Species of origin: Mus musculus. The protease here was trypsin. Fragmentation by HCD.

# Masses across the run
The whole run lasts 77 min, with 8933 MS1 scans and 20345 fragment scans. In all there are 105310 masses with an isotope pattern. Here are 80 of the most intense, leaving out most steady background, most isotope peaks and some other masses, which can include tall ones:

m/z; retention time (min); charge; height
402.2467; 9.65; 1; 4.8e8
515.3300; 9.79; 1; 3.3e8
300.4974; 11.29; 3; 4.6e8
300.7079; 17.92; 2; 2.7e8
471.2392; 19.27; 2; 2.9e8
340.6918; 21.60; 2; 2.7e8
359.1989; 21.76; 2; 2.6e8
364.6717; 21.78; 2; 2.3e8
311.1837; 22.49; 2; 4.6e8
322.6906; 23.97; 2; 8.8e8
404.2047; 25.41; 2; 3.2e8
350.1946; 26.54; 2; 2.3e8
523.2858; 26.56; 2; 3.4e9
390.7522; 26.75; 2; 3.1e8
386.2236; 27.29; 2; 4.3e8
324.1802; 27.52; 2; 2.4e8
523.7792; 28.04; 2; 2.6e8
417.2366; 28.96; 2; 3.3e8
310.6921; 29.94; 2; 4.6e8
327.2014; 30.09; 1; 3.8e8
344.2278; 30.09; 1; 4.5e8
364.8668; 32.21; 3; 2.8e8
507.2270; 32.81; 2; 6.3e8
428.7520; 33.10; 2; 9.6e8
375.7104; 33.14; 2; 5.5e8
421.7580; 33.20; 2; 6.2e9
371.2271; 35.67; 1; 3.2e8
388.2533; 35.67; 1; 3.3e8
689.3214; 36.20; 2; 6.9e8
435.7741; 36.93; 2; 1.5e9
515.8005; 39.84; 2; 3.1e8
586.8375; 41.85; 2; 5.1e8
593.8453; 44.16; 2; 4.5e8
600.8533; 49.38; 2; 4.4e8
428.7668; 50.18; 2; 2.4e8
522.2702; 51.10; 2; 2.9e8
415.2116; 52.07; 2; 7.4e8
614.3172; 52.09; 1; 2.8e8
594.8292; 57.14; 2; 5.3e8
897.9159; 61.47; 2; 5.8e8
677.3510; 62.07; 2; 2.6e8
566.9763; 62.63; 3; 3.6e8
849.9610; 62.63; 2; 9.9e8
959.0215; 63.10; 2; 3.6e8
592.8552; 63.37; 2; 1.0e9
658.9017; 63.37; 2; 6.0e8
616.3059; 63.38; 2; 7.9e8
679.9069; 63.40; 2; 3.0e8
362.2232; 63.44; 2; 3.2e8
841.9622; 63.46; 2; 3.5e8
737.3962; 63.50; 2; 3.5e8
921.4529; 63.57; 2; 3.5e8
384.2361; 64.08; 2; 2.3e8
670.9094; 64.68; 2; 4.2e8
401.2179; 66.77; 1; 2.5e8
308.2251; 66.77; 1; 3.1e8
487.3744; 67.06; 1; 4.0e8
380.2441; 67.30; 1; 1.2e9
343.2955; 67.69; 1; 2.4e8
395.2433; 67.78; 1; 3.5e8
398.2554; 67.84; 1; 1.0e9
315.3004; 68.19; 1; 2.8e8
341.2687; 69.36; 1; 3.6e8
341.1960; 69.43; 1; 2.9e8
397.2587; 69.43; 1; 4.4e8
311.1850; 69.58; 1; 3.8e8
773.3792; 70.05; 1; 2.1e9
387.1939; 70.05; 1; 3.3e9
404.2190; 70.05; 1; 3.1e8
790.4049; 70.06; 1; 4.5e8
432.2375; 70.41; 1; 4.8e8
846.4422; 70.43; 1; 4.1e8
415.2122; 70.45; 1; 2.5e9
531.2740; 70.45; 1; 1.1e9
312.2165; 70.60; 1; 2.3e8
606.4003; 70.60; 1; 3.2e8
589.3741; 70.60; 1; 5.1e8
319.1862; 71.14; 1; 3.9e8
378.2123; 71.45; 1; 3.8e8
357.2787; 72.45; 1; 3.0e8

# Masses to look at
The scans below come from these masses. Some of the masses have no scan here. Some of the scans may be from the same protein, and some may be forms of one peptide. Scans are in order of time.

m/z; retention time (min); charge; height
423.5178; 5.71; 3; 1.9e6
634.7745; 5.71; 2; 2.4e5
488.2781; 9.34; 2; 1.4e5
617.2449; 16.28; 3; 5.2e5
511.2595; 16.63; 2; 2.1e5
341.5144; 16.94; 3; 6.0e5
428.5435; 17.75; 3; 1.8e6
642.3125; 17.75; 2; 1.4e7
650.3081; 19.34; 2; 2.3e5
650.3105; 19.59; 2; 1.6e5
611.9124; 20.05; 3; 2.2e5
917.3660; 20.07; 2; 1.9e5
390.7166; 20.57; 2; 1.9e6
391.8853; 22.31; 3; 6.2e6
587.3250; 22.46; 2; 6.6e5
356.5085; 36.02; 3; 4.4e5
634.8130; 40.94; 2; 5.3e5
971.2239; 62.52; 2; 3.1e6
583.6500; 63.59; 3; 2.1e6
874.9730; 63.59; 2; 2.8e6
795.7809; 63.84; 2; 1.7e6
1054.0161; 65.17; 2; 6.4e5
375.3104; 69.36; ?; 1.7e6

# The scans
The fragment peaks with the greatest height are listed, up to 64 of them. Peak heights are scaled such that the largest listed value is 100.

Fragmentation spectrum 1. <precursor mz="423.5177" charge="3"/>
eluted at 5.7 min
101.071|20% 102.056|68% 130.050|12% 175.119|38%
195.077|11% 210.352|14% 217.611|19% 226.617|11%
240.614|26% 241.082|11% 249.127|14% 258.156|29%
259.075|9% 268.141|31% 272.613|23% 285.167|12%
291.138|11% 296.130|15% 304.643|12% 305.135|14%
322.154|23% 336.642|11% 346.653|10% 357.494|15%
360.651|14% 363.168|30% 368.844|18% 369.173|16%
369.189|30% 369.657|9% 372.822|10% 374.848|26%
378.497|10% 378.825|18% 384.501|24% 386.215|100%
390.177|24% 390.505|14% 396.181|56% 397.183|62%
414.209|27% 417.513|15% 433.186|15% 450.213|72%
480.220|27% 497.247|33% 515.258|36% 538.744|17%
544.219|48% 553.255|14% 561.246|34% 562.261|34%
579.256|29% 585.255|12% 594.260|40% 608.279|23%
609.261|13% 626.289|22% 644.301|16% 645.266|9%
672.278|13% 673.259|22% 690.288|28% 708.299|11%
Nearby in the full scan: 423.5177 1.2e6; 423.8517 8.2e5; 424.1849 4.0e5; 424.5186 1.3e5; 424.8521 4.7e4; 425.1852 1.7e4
Assignments:
| m/z | ion |
|---|---|
| 175.119 | y1 |
| 322.154 | y2 |
| 450.213 | y3 |
| 579.256 | y4 |
| 708.299 | y5 |
| 285.167 | b2 |
| 414.209 | b3 |
| 561.246 | b4 |
| 690.288 | b5 |
| 258.156 | y2-CH4SO |
| 433.186 | y3-NH3 |
| 515.258 | y4-CH4SO |
| 644.301 | y5-CH4SO |
| 268.141 | b2-NH3 |
| 397.183 | b3-NH3 |
| 497.247 | b4-CH4SO |
| 544.219 | b4-NH3 |
| 272.613 | b4-NH3²⁺ |
| 626.289 | b5-CH4SO |
| 672.278 | b5-H2O |
| 673.259 | b5-NH3 |
| 336.642 | b5-H2O²⁺ |
| 101.071 | a1 |
| 386.215 | a3 |
| 417.513 | prec-H2O³⁺ |
| 102.056 | imm. E |
Matches:
- QREM[Oxidation]EEQM[Oxidation]R	high
Protein: Splicing factor, proline- and glutamine-rich (Sfpq, Q8VIJ6)

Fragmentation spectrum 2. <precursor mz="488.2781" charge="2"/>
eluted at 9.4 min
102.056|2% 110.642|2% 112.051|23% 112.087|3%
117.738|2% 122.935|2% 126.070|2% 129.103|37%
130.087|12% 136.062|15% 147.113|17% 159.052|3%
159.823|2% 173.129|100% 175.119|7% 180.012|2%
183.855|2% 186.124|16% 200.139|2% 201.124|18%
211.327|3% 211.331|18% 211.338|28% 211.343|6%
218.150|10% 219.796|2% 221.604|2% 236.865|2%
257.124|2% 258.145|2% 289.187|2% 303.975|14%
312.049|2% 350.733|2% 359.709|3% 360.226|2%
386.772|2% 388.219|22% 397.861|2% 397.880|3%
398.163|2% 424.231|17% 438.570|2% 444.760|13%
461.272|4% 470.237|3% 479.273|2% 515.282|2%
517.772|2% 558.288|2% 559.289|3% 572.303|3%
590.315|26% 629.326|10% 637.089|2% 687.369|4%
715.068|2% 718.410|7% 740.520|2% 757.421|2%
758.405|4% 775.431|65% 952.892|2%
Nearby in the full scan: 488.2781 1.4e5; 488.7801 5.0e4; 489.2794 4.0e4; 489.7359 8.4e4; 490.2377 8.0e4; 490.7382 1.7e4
Assignments:
| m/z | ion |
|---|---|
| 147.113 | y1 |
| 218.150 | y2 |
| 289.187 | y3 |
| 360.226 | y4 |
| 461.272 | y5 |
| 590.315 | y6 |
| 718.410 | y7 |
| 359.709 | y7²⁺ |
| 775.431 | y8 |
| 388.219 | y8²⁺ |
| 444.760 | y9²⁺ |
| 201.124 | b2 |
| 258.145 | b3 |
| 515.282 | b5 |
| 687.369 | b7 |
| 758.405 | b8 |
| 129.103 | y1-H2O |
| 130.087 | y1-NH3 |
| 200.139 | y2-H2O |
| 572.303 | y6-H2O |
| 757.421 | y8-H2O |
| 173.129 | a2 |
| 479.273 | prec-H2O²⁺ |
| 186.124 | internal-GK |
| 102.056 | imm. E |
Matches:
- SLGKETAAAK	high
Protein: Ribonuclease pancreatic (RNASE1, P61823, Bos taurus), a common contaminant

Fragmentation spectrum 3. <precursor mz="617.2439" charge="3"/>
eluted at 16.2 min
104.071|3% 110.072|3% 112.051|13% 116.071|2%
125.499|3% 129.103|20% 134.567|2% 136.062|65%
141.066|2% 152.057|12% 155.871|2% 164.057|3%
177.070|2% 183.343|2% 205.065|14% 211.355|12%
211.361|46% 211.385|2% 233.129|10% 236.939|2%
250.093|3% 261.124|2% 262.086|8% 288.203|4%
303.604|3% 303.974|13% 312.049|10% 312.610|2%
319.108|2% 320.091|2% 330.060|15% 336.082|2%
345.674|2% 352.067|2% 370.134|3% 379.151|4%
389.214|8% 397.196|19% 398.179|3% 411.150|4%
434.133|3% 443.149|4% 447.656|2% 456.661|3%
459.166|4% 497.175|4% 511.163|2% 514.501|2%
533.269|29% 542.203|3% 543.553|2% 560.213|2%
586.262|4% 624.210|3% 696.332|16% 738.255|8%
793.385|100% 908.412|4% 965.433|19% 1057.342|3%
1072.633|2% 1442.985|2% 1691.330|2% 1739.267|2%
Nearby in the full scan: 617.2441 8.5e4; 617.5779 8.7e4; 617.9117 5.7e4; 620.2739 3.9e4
Assignments:
| m/z | ion |
|---|---|
| 389.214 | y4 |
| 533.269 | y6 |
| 696.332 | y7 |
| 793.385 | y8 |
| 397.196 | y8²⁺ |
| 908.412 | y9 |
| 965.433 | y10 |
| 205.065 | b2 |
| 262.086 | b3 |
| 319.108 | b4 |
| 1057.342 | b11 |
| 129.103 | y1-H2O |
| 141.066 | b2-CH4SO |
| 459.166 | b6-H2O |
| 177.070 | a2 |
| 233.129 | internal-PY-CO |
| 261.124 | internal-PY |
Matches:
- M[Oxidation]GGGGTM[Dioxidation]NMGDPYGSGGQK	low
Protein: Splicing factor, proline- and glutamine-rich (Sfpq, Q8VIJ6), if the peptide is right

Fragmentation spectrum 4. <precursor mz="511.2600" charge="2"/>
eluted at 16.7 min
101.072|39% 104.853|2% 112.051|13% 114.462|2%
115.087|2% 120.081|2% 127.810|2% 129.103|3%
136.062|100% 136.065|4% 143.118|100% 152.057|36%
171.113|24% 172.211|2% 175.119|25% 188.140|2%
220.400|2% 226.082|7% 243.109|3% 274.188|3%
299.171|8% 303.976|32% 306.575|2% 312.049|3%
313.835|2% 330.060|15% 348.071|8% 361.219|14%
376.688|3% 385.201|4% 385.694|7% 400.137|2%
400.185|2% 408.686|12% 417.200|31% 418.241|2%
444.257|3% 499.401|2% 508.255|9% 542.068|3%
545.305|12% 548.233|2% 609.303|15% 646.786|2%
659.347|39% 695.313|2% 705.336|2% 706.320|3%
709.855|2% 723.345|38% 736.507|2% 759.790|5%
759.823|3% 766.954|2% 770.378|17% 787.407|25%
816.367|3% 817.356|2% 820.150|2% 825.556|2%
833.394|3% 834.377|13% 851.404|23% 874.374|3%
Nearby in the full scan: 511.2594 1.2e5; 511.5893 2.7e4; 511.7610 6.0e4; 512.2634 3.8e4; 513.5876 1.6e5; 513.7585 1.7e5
Assignments:
| m/z | ion |
|---|---|
| 175.119 | y1 |
| 274.188 | y2 |
| 361.219 | y3 |
| 508.255 | y4 |
| 609.303 | y5 |
| 723.345 | y6 |
| 851.404 | y7 |
| 171.113 | b2 |
| 299.171 | b3 |
| 444.257 | y4-CH4SO |
| 545.305 | y5-CH4SO |
| 659.347 | y6-CH4SO |
| 705.336 | y6-H2O |
| 706.320 | y6-NH3 |
| 787.407 | y7-CH4SO |
| 833.394 | y7-H2O |
| 834.377 | y7-NH3 |
| 417.200 | y7-H2O²⁺ |
| 143.118 | a2 |
| 243.109 | internal-QN |
| 101.072 | imm. Q |
Matches:
- GLQNTM[Oxidation]SVR	high
Protein: WD repeat domain 36 (Wdr36, Q3TAQ9)

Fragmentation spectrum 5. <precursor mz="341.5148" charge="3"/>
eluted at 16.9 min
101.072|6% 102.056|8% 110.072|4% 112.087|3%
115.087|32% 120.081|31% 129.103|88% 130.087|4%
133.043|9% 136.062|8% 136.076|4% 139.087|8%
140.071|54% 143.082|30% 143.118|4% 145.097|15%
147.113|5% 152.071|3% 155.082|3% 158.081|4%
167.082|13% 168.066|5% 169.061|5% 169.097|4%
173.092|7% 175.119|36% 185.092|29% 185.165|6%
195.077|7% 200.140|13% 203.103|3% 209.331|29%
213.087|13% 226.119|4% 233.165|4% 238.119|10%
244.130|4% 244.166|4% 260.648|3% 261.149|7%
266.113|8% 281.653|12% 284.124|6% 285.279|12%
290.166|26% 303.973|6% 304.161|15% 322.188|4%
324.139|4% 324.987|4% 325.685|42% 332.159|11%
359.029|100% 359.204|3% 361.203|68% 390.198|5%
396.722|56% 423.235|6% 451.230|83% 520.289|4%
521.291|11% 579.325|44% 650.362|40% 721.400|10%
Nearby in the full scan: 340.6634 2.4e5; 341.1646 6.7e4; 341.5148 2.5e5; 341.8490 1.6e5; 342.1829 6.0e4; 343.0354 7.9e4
Assignments:
| m/z | ion |
|---|---|
| 175.119 | y1 |
| 304.161 | y2 |
| 451.230 | y3 |
| 226.119 | y3²⁺ |
| 579.325 | y4 |
| 290.166 | y4²⁺ |
| 650.362 | y5 |
| 325.685 | y5²⁺ |
| 721.400 | y6 |
| 361.203 | y6²⁺ |
| 396.722 | y7²⁺ |
| 281.653 | y4-NH3²⁺ |
| 213.087 | b2-H2O |
| 284.124 | b3-H2O |
| 102.056 | a1 |
| 203.103 | a2 |
| 115.087 | internal-AA-CO |
| 143.082 | internal-AA |
| 145.097 | internal-TA-CO |
| 155.082 | internal-TA-H2O |
| 173.092 | internal-TA |
| 200.140 | internal-AK |
| 244.130 | internal-TAA |
| 112.087 | imm. R-NH3 |
| 120.081 | imm. F |
Matches:
- ETAAAKFER	high
Protein: Ribonuclease pancreatic (RNASE1, P61823, Bos taurus), a common contaminant

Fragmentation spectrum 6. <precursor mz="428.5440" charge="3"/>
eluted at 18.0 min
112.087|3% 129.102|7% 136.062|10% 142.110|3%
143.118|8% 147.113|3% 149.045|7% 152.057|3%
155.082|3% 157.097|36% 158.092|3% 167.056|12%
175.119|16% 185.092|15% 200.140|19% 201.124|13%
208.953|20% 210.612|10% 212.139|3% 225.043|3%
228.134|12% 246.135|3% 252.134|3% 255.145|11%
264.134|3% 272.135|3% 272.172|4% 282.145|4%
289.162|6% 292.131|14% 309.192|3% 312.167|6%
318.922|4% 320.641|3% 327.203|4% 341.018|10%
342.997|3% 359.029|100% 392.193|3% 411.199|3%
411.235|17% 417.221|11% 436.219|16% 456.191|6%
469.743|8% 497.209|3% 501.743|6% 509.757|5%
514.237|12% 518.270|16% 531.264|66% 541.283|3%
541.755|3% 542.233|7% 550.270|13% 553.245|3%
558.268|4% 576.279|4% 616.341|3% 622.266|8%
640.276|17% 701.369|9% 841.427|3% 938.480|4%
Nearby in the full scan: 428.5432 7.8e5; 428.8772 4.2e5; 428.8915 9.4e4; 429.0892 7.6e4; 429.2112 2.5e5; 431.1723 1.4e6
Assignments:
| m/z | ion |
|---|---|
| 175.119 | y1 |
| 289.162 | y2 |
| 417.221 | y3 |
| 531.264 | y4 |
| 701.369 | y6 |
| 501.743 | y9²⁺ |
| 550.270 | y10²⁺ |
| 185.092 | b2 |
| 282.145 | b3 |
| 436.219 | b5 |
| 640.276 | b7 |
| 158.092 | y1-NH3 |
| 272.135 | y2-NH3 |
| 514.237 | y4-NH3 |
| 841.427 | y8-CH4SO |
| 938.480 | y9-CH4SO |
| 469.743 | y9-CH4SO²⁺ |
| 518.270 | y10-CH4SO²⁺ |
| 541.755 | y10-NH3²⁺ |
| 264.134 | b3-H2O |
| 576.279 | b7-CH4SO |
| 622.266 | b7-H2O |
| 157.097 | a2 |
| 252.134 | internal-PPG |
| 456.191 | internal-PPGM[Oxidation]G |
| 553.245 | internal-PPPGM[Oxidation]G |
| 112.087 | imm. R-NH3 |
Matches:
- SPPPGM[Oxidation]GLNQNR	high
Protein: Splicing factor, proline- and glutamine-rich (Sfpq, Q8VIJ6)

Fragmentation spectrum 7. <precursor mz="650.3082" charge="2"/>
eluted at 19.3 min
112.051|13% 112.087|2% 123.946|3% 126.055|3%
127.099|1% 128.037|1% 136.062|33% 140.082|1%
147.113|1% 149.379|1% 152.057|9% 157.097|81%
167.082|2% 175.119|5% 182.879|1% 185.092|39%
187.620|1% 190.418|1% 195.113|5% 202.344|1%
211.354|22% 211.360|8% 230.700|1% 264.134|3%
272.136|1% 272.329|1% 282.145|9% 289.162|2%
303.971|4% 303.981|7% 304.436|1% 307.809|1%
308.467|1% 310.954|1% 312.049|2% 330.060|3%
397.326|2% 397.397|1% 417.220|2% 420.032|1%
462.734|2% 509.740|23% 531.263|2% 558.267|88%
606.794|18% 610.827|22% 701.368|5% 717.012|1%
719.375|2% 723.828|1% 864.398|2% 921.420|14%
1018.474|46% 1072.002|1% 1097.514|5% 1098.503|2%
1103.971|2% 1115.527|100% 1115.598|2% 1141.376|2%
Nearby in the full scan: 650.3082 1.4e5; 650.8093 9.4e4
Relative to scan 6, this peptide measures about 15.99 Da heavier. Recurring here: scan 6's b2, b3, y1, y2, y3, y4 and y6. Shifted by that mass, divided by the ion's charge: that scan's y9²⁺ to 509.740, y10²⁺ to 558.267.
Assignments:
| m/z | ion |
|---|---|
| 175.119 | y1 |
| 289.162 | y2 |
| 417.220 | y3 |
| 531.263 | y4 |
| 701.368 | y6 |
| 864.398 | y7 |
| 921.420 | y8 |
| 1018.474 | y9 |
| 509.740 | y9²⁺ |
| 1115.527 | y10 |
| 558.267 | y10²⁺ |
| 606.794 | y11²⁺ |
| 185.092 | b2 |
| 282.145 | b3 |
| 272.136 | y2-NH3 |
| 1098.503 | y10-NH3 |
| 167.082 | b2-H2O |
| 264.134 | b3-H2O |
| 157.097 | a2 |
| 195.113 | internal-PP |
| 112.087 | imm. R-NH3 |
Matches:
- SPPPGM[Dioxidation]GLNQNR	fairly high
Protein: Splicing factor, proline- and glutamine-rich (Sfpq, Q8VIJ6)

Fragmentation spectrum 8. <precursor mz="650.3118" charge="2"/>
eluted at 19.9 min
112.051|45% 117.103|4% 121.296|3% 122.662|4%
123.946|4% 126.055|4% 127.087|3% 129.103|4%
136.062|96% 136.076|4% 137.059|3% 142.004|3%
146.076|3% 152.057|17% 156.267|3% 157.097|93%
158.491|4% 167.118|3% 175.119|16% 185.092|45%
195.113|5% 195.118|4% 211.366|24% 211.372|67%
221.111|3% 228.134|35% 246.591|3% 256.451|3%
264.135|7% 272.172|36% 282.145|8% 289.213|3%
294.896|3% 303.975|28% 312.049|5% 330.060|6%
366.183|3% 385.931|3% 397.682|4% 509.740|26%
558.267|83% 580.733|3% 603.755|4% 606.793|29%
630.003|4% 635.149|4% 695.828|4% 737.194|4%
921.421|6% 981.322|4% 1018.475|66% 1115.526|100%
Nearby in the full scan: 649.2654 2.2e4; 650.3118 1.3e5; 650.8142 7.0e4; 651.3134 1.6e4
Assignments:
| m/z | ion |
|---|---|
| 175.119 | y1 |
| 921.421 | y8 |
| 1018.475 | y9 |
| 509.740 | y9²⁺ |
| 1115.526 | y10 |
| 558.267 | y10²⁺ |
| 606.793 | y11²⁺ |
| 185.092 | b2 |
| 282.145 | b3 |
| 264.135 | b3-H2O |
| 157.097 | a2 |
| 167.118 | internal-PP-CO |
| 195.113 | internal-PP |
| 228.134 | internal-LN |
Matches:
- SPPPGM[Dioxidation]GLNQNR	low
Protein: Splicing factor, proline- and glutamine-rich (Sfpq, Q8VIJ6), if the peptide is right

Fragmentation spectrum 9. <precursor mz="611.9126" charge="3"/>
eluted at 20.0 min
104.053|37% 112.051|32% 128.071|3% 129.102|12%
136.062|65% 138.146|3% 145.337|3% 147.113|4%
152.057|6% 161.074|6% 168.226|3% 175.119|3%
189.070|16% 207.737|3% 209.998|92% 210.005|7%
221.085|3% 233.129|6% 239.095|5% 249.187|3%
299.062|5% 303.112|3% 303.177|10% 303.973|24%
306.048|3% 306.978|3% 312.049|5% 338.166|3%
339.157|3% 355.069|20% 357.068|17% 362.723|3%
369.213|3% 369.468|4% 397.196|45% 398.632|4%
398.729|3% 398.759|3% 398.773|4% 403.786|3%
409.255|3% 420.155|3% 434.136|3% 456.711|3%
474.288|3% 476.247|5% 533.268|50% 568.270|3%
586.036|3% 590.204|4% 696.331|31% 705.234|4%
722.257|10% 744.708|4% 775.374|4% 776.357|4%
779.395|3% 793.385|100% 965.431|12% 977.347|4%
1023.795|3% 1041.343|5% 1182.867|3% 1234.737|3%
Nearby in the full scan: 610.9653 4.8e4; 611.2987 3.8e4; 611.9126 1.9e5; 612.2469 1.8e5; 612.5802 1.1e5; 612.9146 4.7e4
Assignments:
| m/z | ion |
|---|---|
| 147.113 | y1 |
| 476.247 | y5 |
| 533.268 | y6 |
| 696.331 | y7 |
| 793.385 | y8 |
| 397.196 | y8²⁺ |
| 965.431 | y10 |
| 189.070 | b2 |
| 303.112 | b4 |
| 722.257 | b8 |
| 1041.343 | b11 |
| 129.102 | y1-H2O |
| 775.374 | y8-H2O |
| 776.357 | y8-NH3 |
| 590.204 | b7-H2O |
| 705.234 | b8-NH3 |
| 977.347 | b11-CH4SO |
| 161.074 | a2 |
| 420.155 | internal-GTM[Oxidation]N |
| 434.136 | internal-NM[Oxidation]GD |
| 104.053 | imm. M |
Matches:
- MGGGGTM[Oxidation]NM[Oxidation]GDPYGSGGQK	high
Protein: Splicing factor, proline- and glutamine-rich (Sfpq, Q8VIJ6)

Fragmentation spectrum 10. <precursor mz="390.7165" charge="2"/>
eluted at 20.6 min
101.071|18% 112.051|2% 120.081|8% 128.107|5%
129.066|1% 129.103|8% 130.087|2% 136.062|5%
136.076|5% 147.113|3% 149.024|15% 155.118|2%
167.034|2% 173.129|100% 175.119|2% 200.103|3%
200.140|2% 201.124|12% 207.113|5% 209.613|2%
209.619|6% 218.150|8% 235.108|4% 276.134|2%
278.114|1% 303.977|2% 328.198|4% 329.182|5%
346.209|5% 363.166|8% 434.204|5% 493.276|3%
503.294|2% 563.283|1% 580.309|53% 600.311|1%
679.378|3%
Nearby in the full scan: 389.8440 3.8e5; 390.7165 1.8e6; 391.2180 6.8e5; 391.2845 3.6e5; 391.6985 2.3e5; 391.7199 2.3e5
Assignments:
| m/z | ion |
|---|---|
| 147.113 | y1 |
| 218.150 | y2 |
| 346.209 | y3 |
| 493.276 | y4 |
| 580.309 | y5 |
| 679.378 | y6 |
| 201.124 | b2 |
| 563.283 | b5 |
| 129.103 | y1-H2O |
| 130.087 | y1-NH3 |
| 200.140 | y2-H2O |
| 328.198 | y3-H2O |
| 329.182 | y3-NH3 |
| 173.129 | a2 |
| 200.103 | internal-QA |
| 207.113 | internal-SF-CO |
| 235.108 | internal-SF |
| 276.134 | internal-FQ |
| 363.166 | internal-SFQ |
| 434.204 | internal-SFQA |
| 101.071 | imm. Q |
| 120.081 | imm. F |
Matches:
- TVSFQAK	high
Protein: Large ribosomal subunit protein mL63 (Mrpl57, Q9CQF8)

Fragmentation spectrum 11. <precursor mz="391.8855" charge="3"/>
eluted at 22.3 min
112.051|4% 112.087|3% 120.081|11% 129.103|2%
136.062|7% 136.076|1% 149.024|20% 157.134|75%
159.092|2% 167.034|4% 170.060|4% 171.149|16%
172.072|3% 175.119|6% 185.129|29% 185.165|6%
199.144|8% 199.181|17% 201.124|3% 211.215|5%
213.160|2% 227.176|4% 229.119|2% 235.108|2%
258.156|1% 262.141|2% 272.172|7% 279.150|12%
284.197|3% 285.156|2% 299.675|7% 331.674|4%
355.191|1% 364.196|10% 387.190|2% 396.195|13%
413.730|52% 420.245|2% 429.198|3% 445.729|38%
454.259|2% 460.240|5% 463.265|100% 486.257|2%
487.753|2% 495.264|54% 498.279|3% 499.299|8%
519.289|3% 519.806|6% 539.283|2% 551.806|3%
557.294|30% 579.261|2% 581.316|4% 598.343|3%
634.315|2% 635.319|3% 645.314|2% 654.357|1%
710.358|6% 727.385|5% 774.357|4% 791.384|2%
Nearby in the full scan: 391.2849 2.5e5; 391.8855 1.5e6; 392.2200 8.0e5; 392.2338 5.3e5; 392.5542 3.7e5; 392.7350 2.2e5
Assignments:
| m/z | ion |
|---|---|
| 175.119 | y1 |
| 272.172 | y2 |
| 258.156 | y4²⁺ |
| 331.674 | y5²⁺ |
| 791.384 | y6 |
| 396.195 | y6²⁺ |
| 445.729 | y7²⁺ |
| 495.264 | y8²⁺ |
| 551.806 | y9²⁺ |
| 185.129 | b2 |
| 284.197 | b3 |
| 498.279 | y4-NH3 |
| 598.343 | y5-CH4SO |
| 645.314 | y5-NH3 |
| 299.675 | y5-CH4SO²⁺ |
| 727.385 | y6-CH4SO |
| 774.357 | y6-NH3 |
| 364.196 | y6-CH4SO²⁺ |
| 387.190 | y6-H2O²⁺ |
| 413.730 | y7-CH4SO²⁺ |
| 463.265 | y8-CH4SO²⁺ |
| 486.257 | y8-H2O²⁺ |
| 519.806 | y9-CH4SO²⁺ |
| 157.134 | a2 |
| 112.087 | imm. R-NH3 |
Matches:
- ALVVEM[Oxidation]SRPR	high
Protein: RNA-binding protein 14 (Rbm14, Q8C2Q3)

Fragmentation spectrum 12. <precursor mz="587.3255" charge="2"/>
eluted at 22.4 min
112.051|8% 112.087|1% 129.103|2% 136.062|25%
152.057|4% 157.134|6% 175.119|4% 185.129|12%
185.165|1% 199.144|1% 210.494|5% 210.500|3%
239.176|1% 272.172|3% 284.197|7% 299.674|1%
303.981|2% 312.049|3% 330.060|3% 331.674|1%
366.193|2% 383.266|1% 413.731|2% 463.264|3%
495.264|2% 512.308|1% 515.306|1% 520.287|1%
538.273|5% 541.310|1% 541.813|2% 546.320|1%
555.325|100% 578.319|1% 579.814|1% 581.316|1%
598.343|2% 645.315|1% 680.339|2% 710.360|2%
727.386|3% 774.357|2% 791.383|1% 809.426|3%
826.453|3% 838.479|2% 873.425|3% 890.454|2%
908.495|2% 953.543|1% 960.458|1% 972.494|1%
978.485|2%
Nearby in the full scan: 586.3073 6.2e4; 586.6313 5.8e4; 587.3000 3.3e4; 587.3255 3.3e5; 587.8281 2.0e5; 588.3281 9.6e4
Same neutral mass as scan 11, in a different charge state and at about the same time. The peaks in common include that scan's b2, b3, y1, y2, y5²⁺, y6 and y8²⁺.
Assignments:
| m/z | ion |
|---|---|
| 175.119 | y1 |
| 272.172 | y2 |
| 515.306 | y4 |
| 331.674 | y5²⁺ |
| 791.383 | y6 |
| 890.454 | y7 |
| 495.264 | y8²⁺ |
| 185.129 | b2 |
| 284.197 | b3 |
| 383.266 | b4 |
| 512.308 | b5 |
| 598.343 | y5-CH4SO |
| 645.315 | y5-NH3 |
| 299.674 | y5-CH4SO²⁺ |
| 727.386 | y6-CH4SO |
| 774.357 | y6-NH3 |
| 826.453 | y7-CH4SO |
| 873.425 | y7-NH3 |
| 972.494 | y8-NH3 |
| 463.264 | y8-CH4SO²⁺ |
| 838.479 | b8-CH4SO |
| 157.134 | a2 |
| 555.325 | prec-CH4SO²⁺ |
| 578.319 | prec-H2O²⁺ |
| 112.087 | imm. R-NH3 |
Matches:
- ALVVEM[Oxidation]SRPR	high
Protein: RNA-binding protein 14 (Rbm14, Q8C2Q3)

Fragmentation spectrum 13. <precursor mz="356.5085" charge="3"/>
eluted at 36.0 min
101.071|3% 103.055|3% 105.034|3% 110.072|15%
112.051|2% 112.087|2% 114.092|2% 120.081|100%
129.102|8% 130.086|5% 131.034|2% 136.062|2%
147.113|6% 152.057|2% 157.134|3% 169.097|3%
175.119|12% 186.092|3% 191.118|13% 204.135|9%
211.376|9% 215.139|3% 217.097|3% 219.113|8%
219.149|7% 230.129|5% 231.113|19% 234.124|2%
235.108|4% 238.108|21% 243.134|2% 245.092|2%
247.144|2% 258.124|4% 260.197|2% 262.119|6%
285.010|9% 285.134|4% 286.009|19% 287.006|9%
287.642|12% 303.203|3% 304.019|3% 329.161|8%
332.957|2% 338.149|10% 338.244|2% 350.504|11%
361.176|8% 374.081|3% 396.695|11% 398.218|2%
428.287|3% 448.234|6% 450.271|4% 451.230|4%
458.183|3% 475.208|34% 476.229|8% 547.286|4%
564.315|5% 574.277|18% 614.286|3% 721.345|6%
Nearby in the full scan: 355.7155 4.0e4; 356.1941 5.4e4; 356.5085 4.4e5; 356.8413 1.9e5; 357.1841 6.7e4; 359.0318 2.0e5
Assignments:
| m/z | ion |
|---|---|
| 175.119 | y1 |
| 338.149 | y2 |
| 475.208 | y3 |
| 238.108 | y3²⁺ |
| 574.277 | y4 |
| 287.642 | y4²⁺ |
| 721.345 | y5 |
| 361.176 | y5²⁺ |
| 396.695 | y6²⁺ |
| 458.183 | y3-NH3 |
| 258.124 | b2-H2O |
| 329.161 | b3-H2O |
| 476.229 | b4-H2O |
| 101.071 | a1 |
| 350.504 | prec-H2O³⁺ |
| 191.118 | internal-FA-CO |
| 219.113 | internal-FA |
| 219.149 | internal-FV-CO |
| 247.144 | internal-FV |
| 110.072 | imm. H |
| 112.087 | imm. R-NH3 |
| 120.081 | imm. F |
Matches:
- QFAFVHM[Dioxidation]R	fairly high
Protein: RNA-binding protein 14 (Rbm14, Q8C2Q3)

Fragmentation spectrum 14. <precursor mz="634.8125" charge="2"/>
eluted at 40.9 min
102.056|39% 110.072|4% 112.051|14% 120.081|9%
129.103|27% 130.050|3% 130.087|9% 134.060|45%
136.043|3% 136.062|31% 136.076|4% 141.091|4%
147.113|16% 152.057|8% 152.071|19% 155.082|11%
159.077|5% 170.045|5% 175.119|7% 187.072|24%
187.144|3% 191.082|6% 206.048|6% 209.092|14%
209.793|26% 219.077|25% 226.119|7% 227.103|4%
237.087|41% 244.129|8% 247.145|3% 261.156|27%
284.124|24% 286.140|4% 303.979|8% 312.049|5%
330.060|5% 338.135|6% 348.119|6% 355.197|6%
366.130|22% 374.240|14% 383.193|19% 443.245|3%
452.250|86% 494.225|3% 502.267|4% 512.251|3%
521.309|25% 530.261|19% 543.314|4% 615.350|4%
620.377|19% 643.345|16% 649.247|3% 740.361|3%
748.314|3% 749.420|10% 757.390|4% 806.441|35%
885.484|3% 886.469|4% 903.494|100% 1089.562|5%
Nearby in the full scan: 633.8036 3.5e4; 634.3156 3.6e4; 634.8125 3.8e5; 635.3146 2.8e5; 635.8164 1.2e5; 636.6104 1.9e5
Assignments: no ion series assigned
Matches: no confident match

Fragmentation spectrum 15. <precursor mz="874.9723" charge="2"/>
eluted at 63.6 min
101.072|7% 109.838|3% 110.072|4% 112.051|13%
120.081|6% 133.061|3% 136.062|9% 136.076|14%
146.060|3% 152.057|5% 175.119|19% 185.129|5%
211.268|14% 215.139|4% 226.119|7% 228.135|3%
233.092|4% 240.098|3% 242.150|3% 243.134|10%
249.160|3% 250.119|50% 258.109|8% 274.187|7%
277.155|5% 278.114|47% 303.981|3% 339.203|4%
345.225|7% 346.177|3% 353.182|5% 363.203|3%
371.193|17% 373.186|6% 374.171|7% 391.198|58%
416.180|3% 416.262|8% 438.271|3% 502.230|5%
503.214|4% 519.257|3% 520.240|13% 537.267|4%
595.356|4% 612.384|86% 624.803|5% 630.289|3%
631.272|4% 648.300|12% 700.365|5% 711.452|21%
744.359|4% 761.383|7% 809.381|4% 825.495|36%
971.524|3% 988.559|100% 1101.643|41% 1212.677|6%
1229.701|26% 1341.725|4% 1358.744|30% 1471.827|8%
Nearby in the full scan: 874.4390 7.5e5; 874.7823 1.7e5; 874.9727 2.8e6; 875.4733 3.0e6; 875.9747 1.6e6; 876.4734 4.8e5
Assignments:
| m/z | ion |
|---|---|
| 175.119 | y1 |
| 274.187 | y2 |
| 345.225 | y3 |
| 416.262 | y4 |
| 612.384 | y6 |
| 711.452 | y7 |
| 825.495 | y8 |
| 988.559 | y9 |
| 1101.643 | y10 |
| 1229.701 | y11 |
| 1358.744 | y12 |
| 1471.827 | y13 |
| 278.114 | b2 |
| 391.198 | b3 |
| 520.240 | b4 |
| 648.300 | b5 |
| 761.383 | b6 |
| 595.356 | y6-NH3 |
| 971.524 | y9-NH3 |
| 1212.677 | y11-NH3 |
| 1341.725 | y12-NH3 |
| 373.186 | b3-H2O |
| 374.171 | b3-NH3 |
| 502.230 | b4-H2O |
| 503.214 | b4-NH3 |
| 630.289 | b5-H2O |
| 631.272 | b5-NH3 |
| 744.359 | b6-NH3 |
| 250.119 | a2 |
| 363.203 | a3 |
| 215.139 | internal-LE-CO |
| 240.098 | internal-EQ-H2O |
| 242.150 | internal-QI |
| 243.134 | internal-LE |
| 249.160 | internal-YL-CO |
| 258.109 | internal-EQ |
| 277.155 | internal-YL |
| 339.203 | internal-PVAA |
| 353.182 | internal-LEQ-H2O |
| 371.193 | internal-LEQ |
| 438.271 | internal-PVAAV |
| 519.257 | internal-QIYN |
| 101.072 | imm. Q |
| 136.076 | imm. Y |
Matches:
- NYLEQIYNVPVAAVR	high
Protein: Large ribosomal subunit protein uL23m (Mrpl23, O35972)

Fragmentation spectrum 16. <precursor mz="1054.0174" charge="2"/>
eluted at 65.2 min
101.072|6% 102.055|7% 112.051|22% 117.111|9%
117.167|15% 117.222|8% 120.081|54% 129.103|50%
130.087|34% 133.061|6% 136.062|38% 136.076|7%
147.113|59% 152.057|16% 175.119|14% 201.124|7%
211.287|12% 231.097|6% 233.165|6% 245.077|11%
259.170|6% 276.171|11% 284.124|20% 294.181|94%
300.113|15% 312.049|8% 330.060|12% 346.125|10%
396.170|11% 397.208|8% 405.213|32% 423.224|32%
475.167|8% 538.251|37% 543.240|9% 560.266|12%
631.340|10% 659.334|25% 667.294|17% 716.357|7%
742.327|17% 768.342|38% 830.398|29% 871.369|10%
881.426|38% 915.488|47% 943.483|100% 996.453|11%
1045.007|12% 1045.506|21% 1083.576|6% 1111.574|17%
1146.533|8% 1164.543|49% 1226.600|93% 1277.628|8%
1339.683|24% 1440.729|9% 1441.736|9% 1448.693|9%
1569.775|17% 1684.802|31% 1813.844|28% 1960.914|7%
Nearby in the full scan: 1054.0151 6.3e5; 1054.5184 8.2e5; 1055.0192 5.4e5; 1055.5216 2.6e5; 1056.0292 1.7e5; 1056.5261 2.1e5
Assignments:
| m/z | ion |
|---|---|
| 147.113 | y1 |
| 294.181 | y2 |
| 423.224 | y3 |
| 538.251 | y4 |
| 667.294 | y5 |
| 768.342 | y6 |
| 881.426 | y7 |
| 996.453 | y8 |
| 1164.543 | y10 |
| 1277.628 | y11 |
| 1448.693 | y13 |
| 300.113 | b2 |
| 560.266 | b4 |
| 659.334 | b5 |
| 716.357 | b6 |
| 830.398 | b7 |
| 943.483 | b8 |
| 1111.574 | b10 |
| 1226.600 | b11 |
| 1339.683 | b12 |
| 1440.729 | b13 |
| 1569.775 | b14 |
| 1684.802 | b15 |
| 1813.844 | b16 |
| 1960.914 | b17 |
| 129.103 | y1-H2O |
| 130.087 | y1-NH3 |
| 276.171 | y2-H2O |
| 405.213 | y3-H2O |
| 1146.533 | y10-H2O |
| 396.170 | b3-NH3 |
| 543.240 | b4-NH3 |
| 631.340 | a5 |
| 915.488 | a8 |
| 1083.576 | a10 |
| 1045.007 | prec-H2O²⁺ |
| 1045.506 | prec-NH3²⁺ |
| 231.097 | internal-TE |
| 245.077 | internal-ED |
| 284.124 | internal-PAD |
| 346.125 | internal-TED |
| 397.208 | internal-LPAD |
| 475.167 | internal-TEDE |
| 102.055 | imm. E |
| 120.081 | imm. F |
| 1441.736 | b13 13C |
Matches:
- C[Pyro-carbamidomethyl]RLFVGNLPADITEDEFK	medium
Protein: Splicing factor, proline- and glutamine-rich (Sfpq, Q8VIJ6), if the peptide is right

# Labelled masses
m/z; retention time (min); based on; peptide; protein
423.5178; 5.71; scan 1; QREM[Oxidation]EEQM[Oxidation]R; Sfpq
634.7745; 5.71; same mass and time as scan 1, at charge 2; QREM[Oxidation]EEQM[Oxidation]R; Sfpq
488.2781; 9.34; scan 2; SLGKETAAAK; RNASE1 of Bos taurus, a contaminant
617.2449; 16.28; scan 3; M[Oxidation]GGGGTM[Dioxidation]NMGDPYGSGGQK (only a guess); Sfpq, if the peptide is right
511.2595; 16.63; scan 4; GLQNTM[Oxidation]SVR; Wdr36
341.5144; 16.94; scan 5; ETAAAKFER; RNASE1 of Bos taurus, a contaminant
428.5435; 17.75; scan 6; SPPPGM[Oxidation]GLNQNR; Sfpq
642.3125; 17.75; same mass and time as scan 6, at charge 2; SPPPGM[Oxidation]GLNQNR; Sfpq
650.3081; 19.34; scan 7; SPPPGM[Dioxidation]GLNQNR; Sfpq
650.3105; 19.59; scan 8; SPPPGM[Dioxidation]GLNQNR (only a guess); Sfpq, if the peptide is right
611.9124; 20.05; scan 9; MGGGGTM[Oxidation]NM[Oxidation]GDPYGSGGQK; Sfpq
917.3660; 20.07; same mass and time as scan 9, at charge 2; MGGGGTM[Oxidation]NM[Oxidation]GDPYGSGGQK; Sfpq
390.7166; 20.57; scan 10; TVSFQAK; Mrpl57
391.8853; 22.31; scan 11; ALVVEM[Oxidation]SRPR; Rbm14
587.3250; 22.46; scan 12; ALVVEM[Oxidation]SRPR; Rbm14
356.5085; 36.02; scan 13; QFAFVHM[Dioxidation]R; Rbm14
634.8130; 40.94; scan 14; not assigned; -
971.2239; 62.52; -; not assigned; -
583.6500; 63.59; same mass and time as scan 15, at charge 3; NYLEQIYNVPVAAVR; Mrpl23
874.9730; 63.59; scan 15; NYLEQIYNVPVAAVR; Mrpl23
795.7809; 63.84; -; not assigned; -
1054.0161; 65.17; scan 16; C[Pyro-carbamidomethyl]RLFVGNLPADITEDEFK (uncertain); Sfpq, if the peptide is right
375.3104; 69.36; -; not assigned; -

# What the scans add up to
- Scans 1, 6, 7 and 9: 3 peptides of Splicing factor, proline- and glutamine-rich (Sfpq, Q8VIJ6). These scans cover residues 33-44, 574-582 and 604-622 of its 699 residues. Scans 3, 8 and 16 may belong here too.
- Scans 2 and 5: 2 peptides of Ribonuclease pancreatic (RNASE1, P61823, Bos taurus), a common contaminant. These scans cover residues 24-36 of its 150 residues.
- Scans 11, 12 and 13: 2 peptides of RNA-binding protein 14 (Rbm14, Q8C2Q3). These scans cover residues 36-43 and 65-74 of its 669 residues.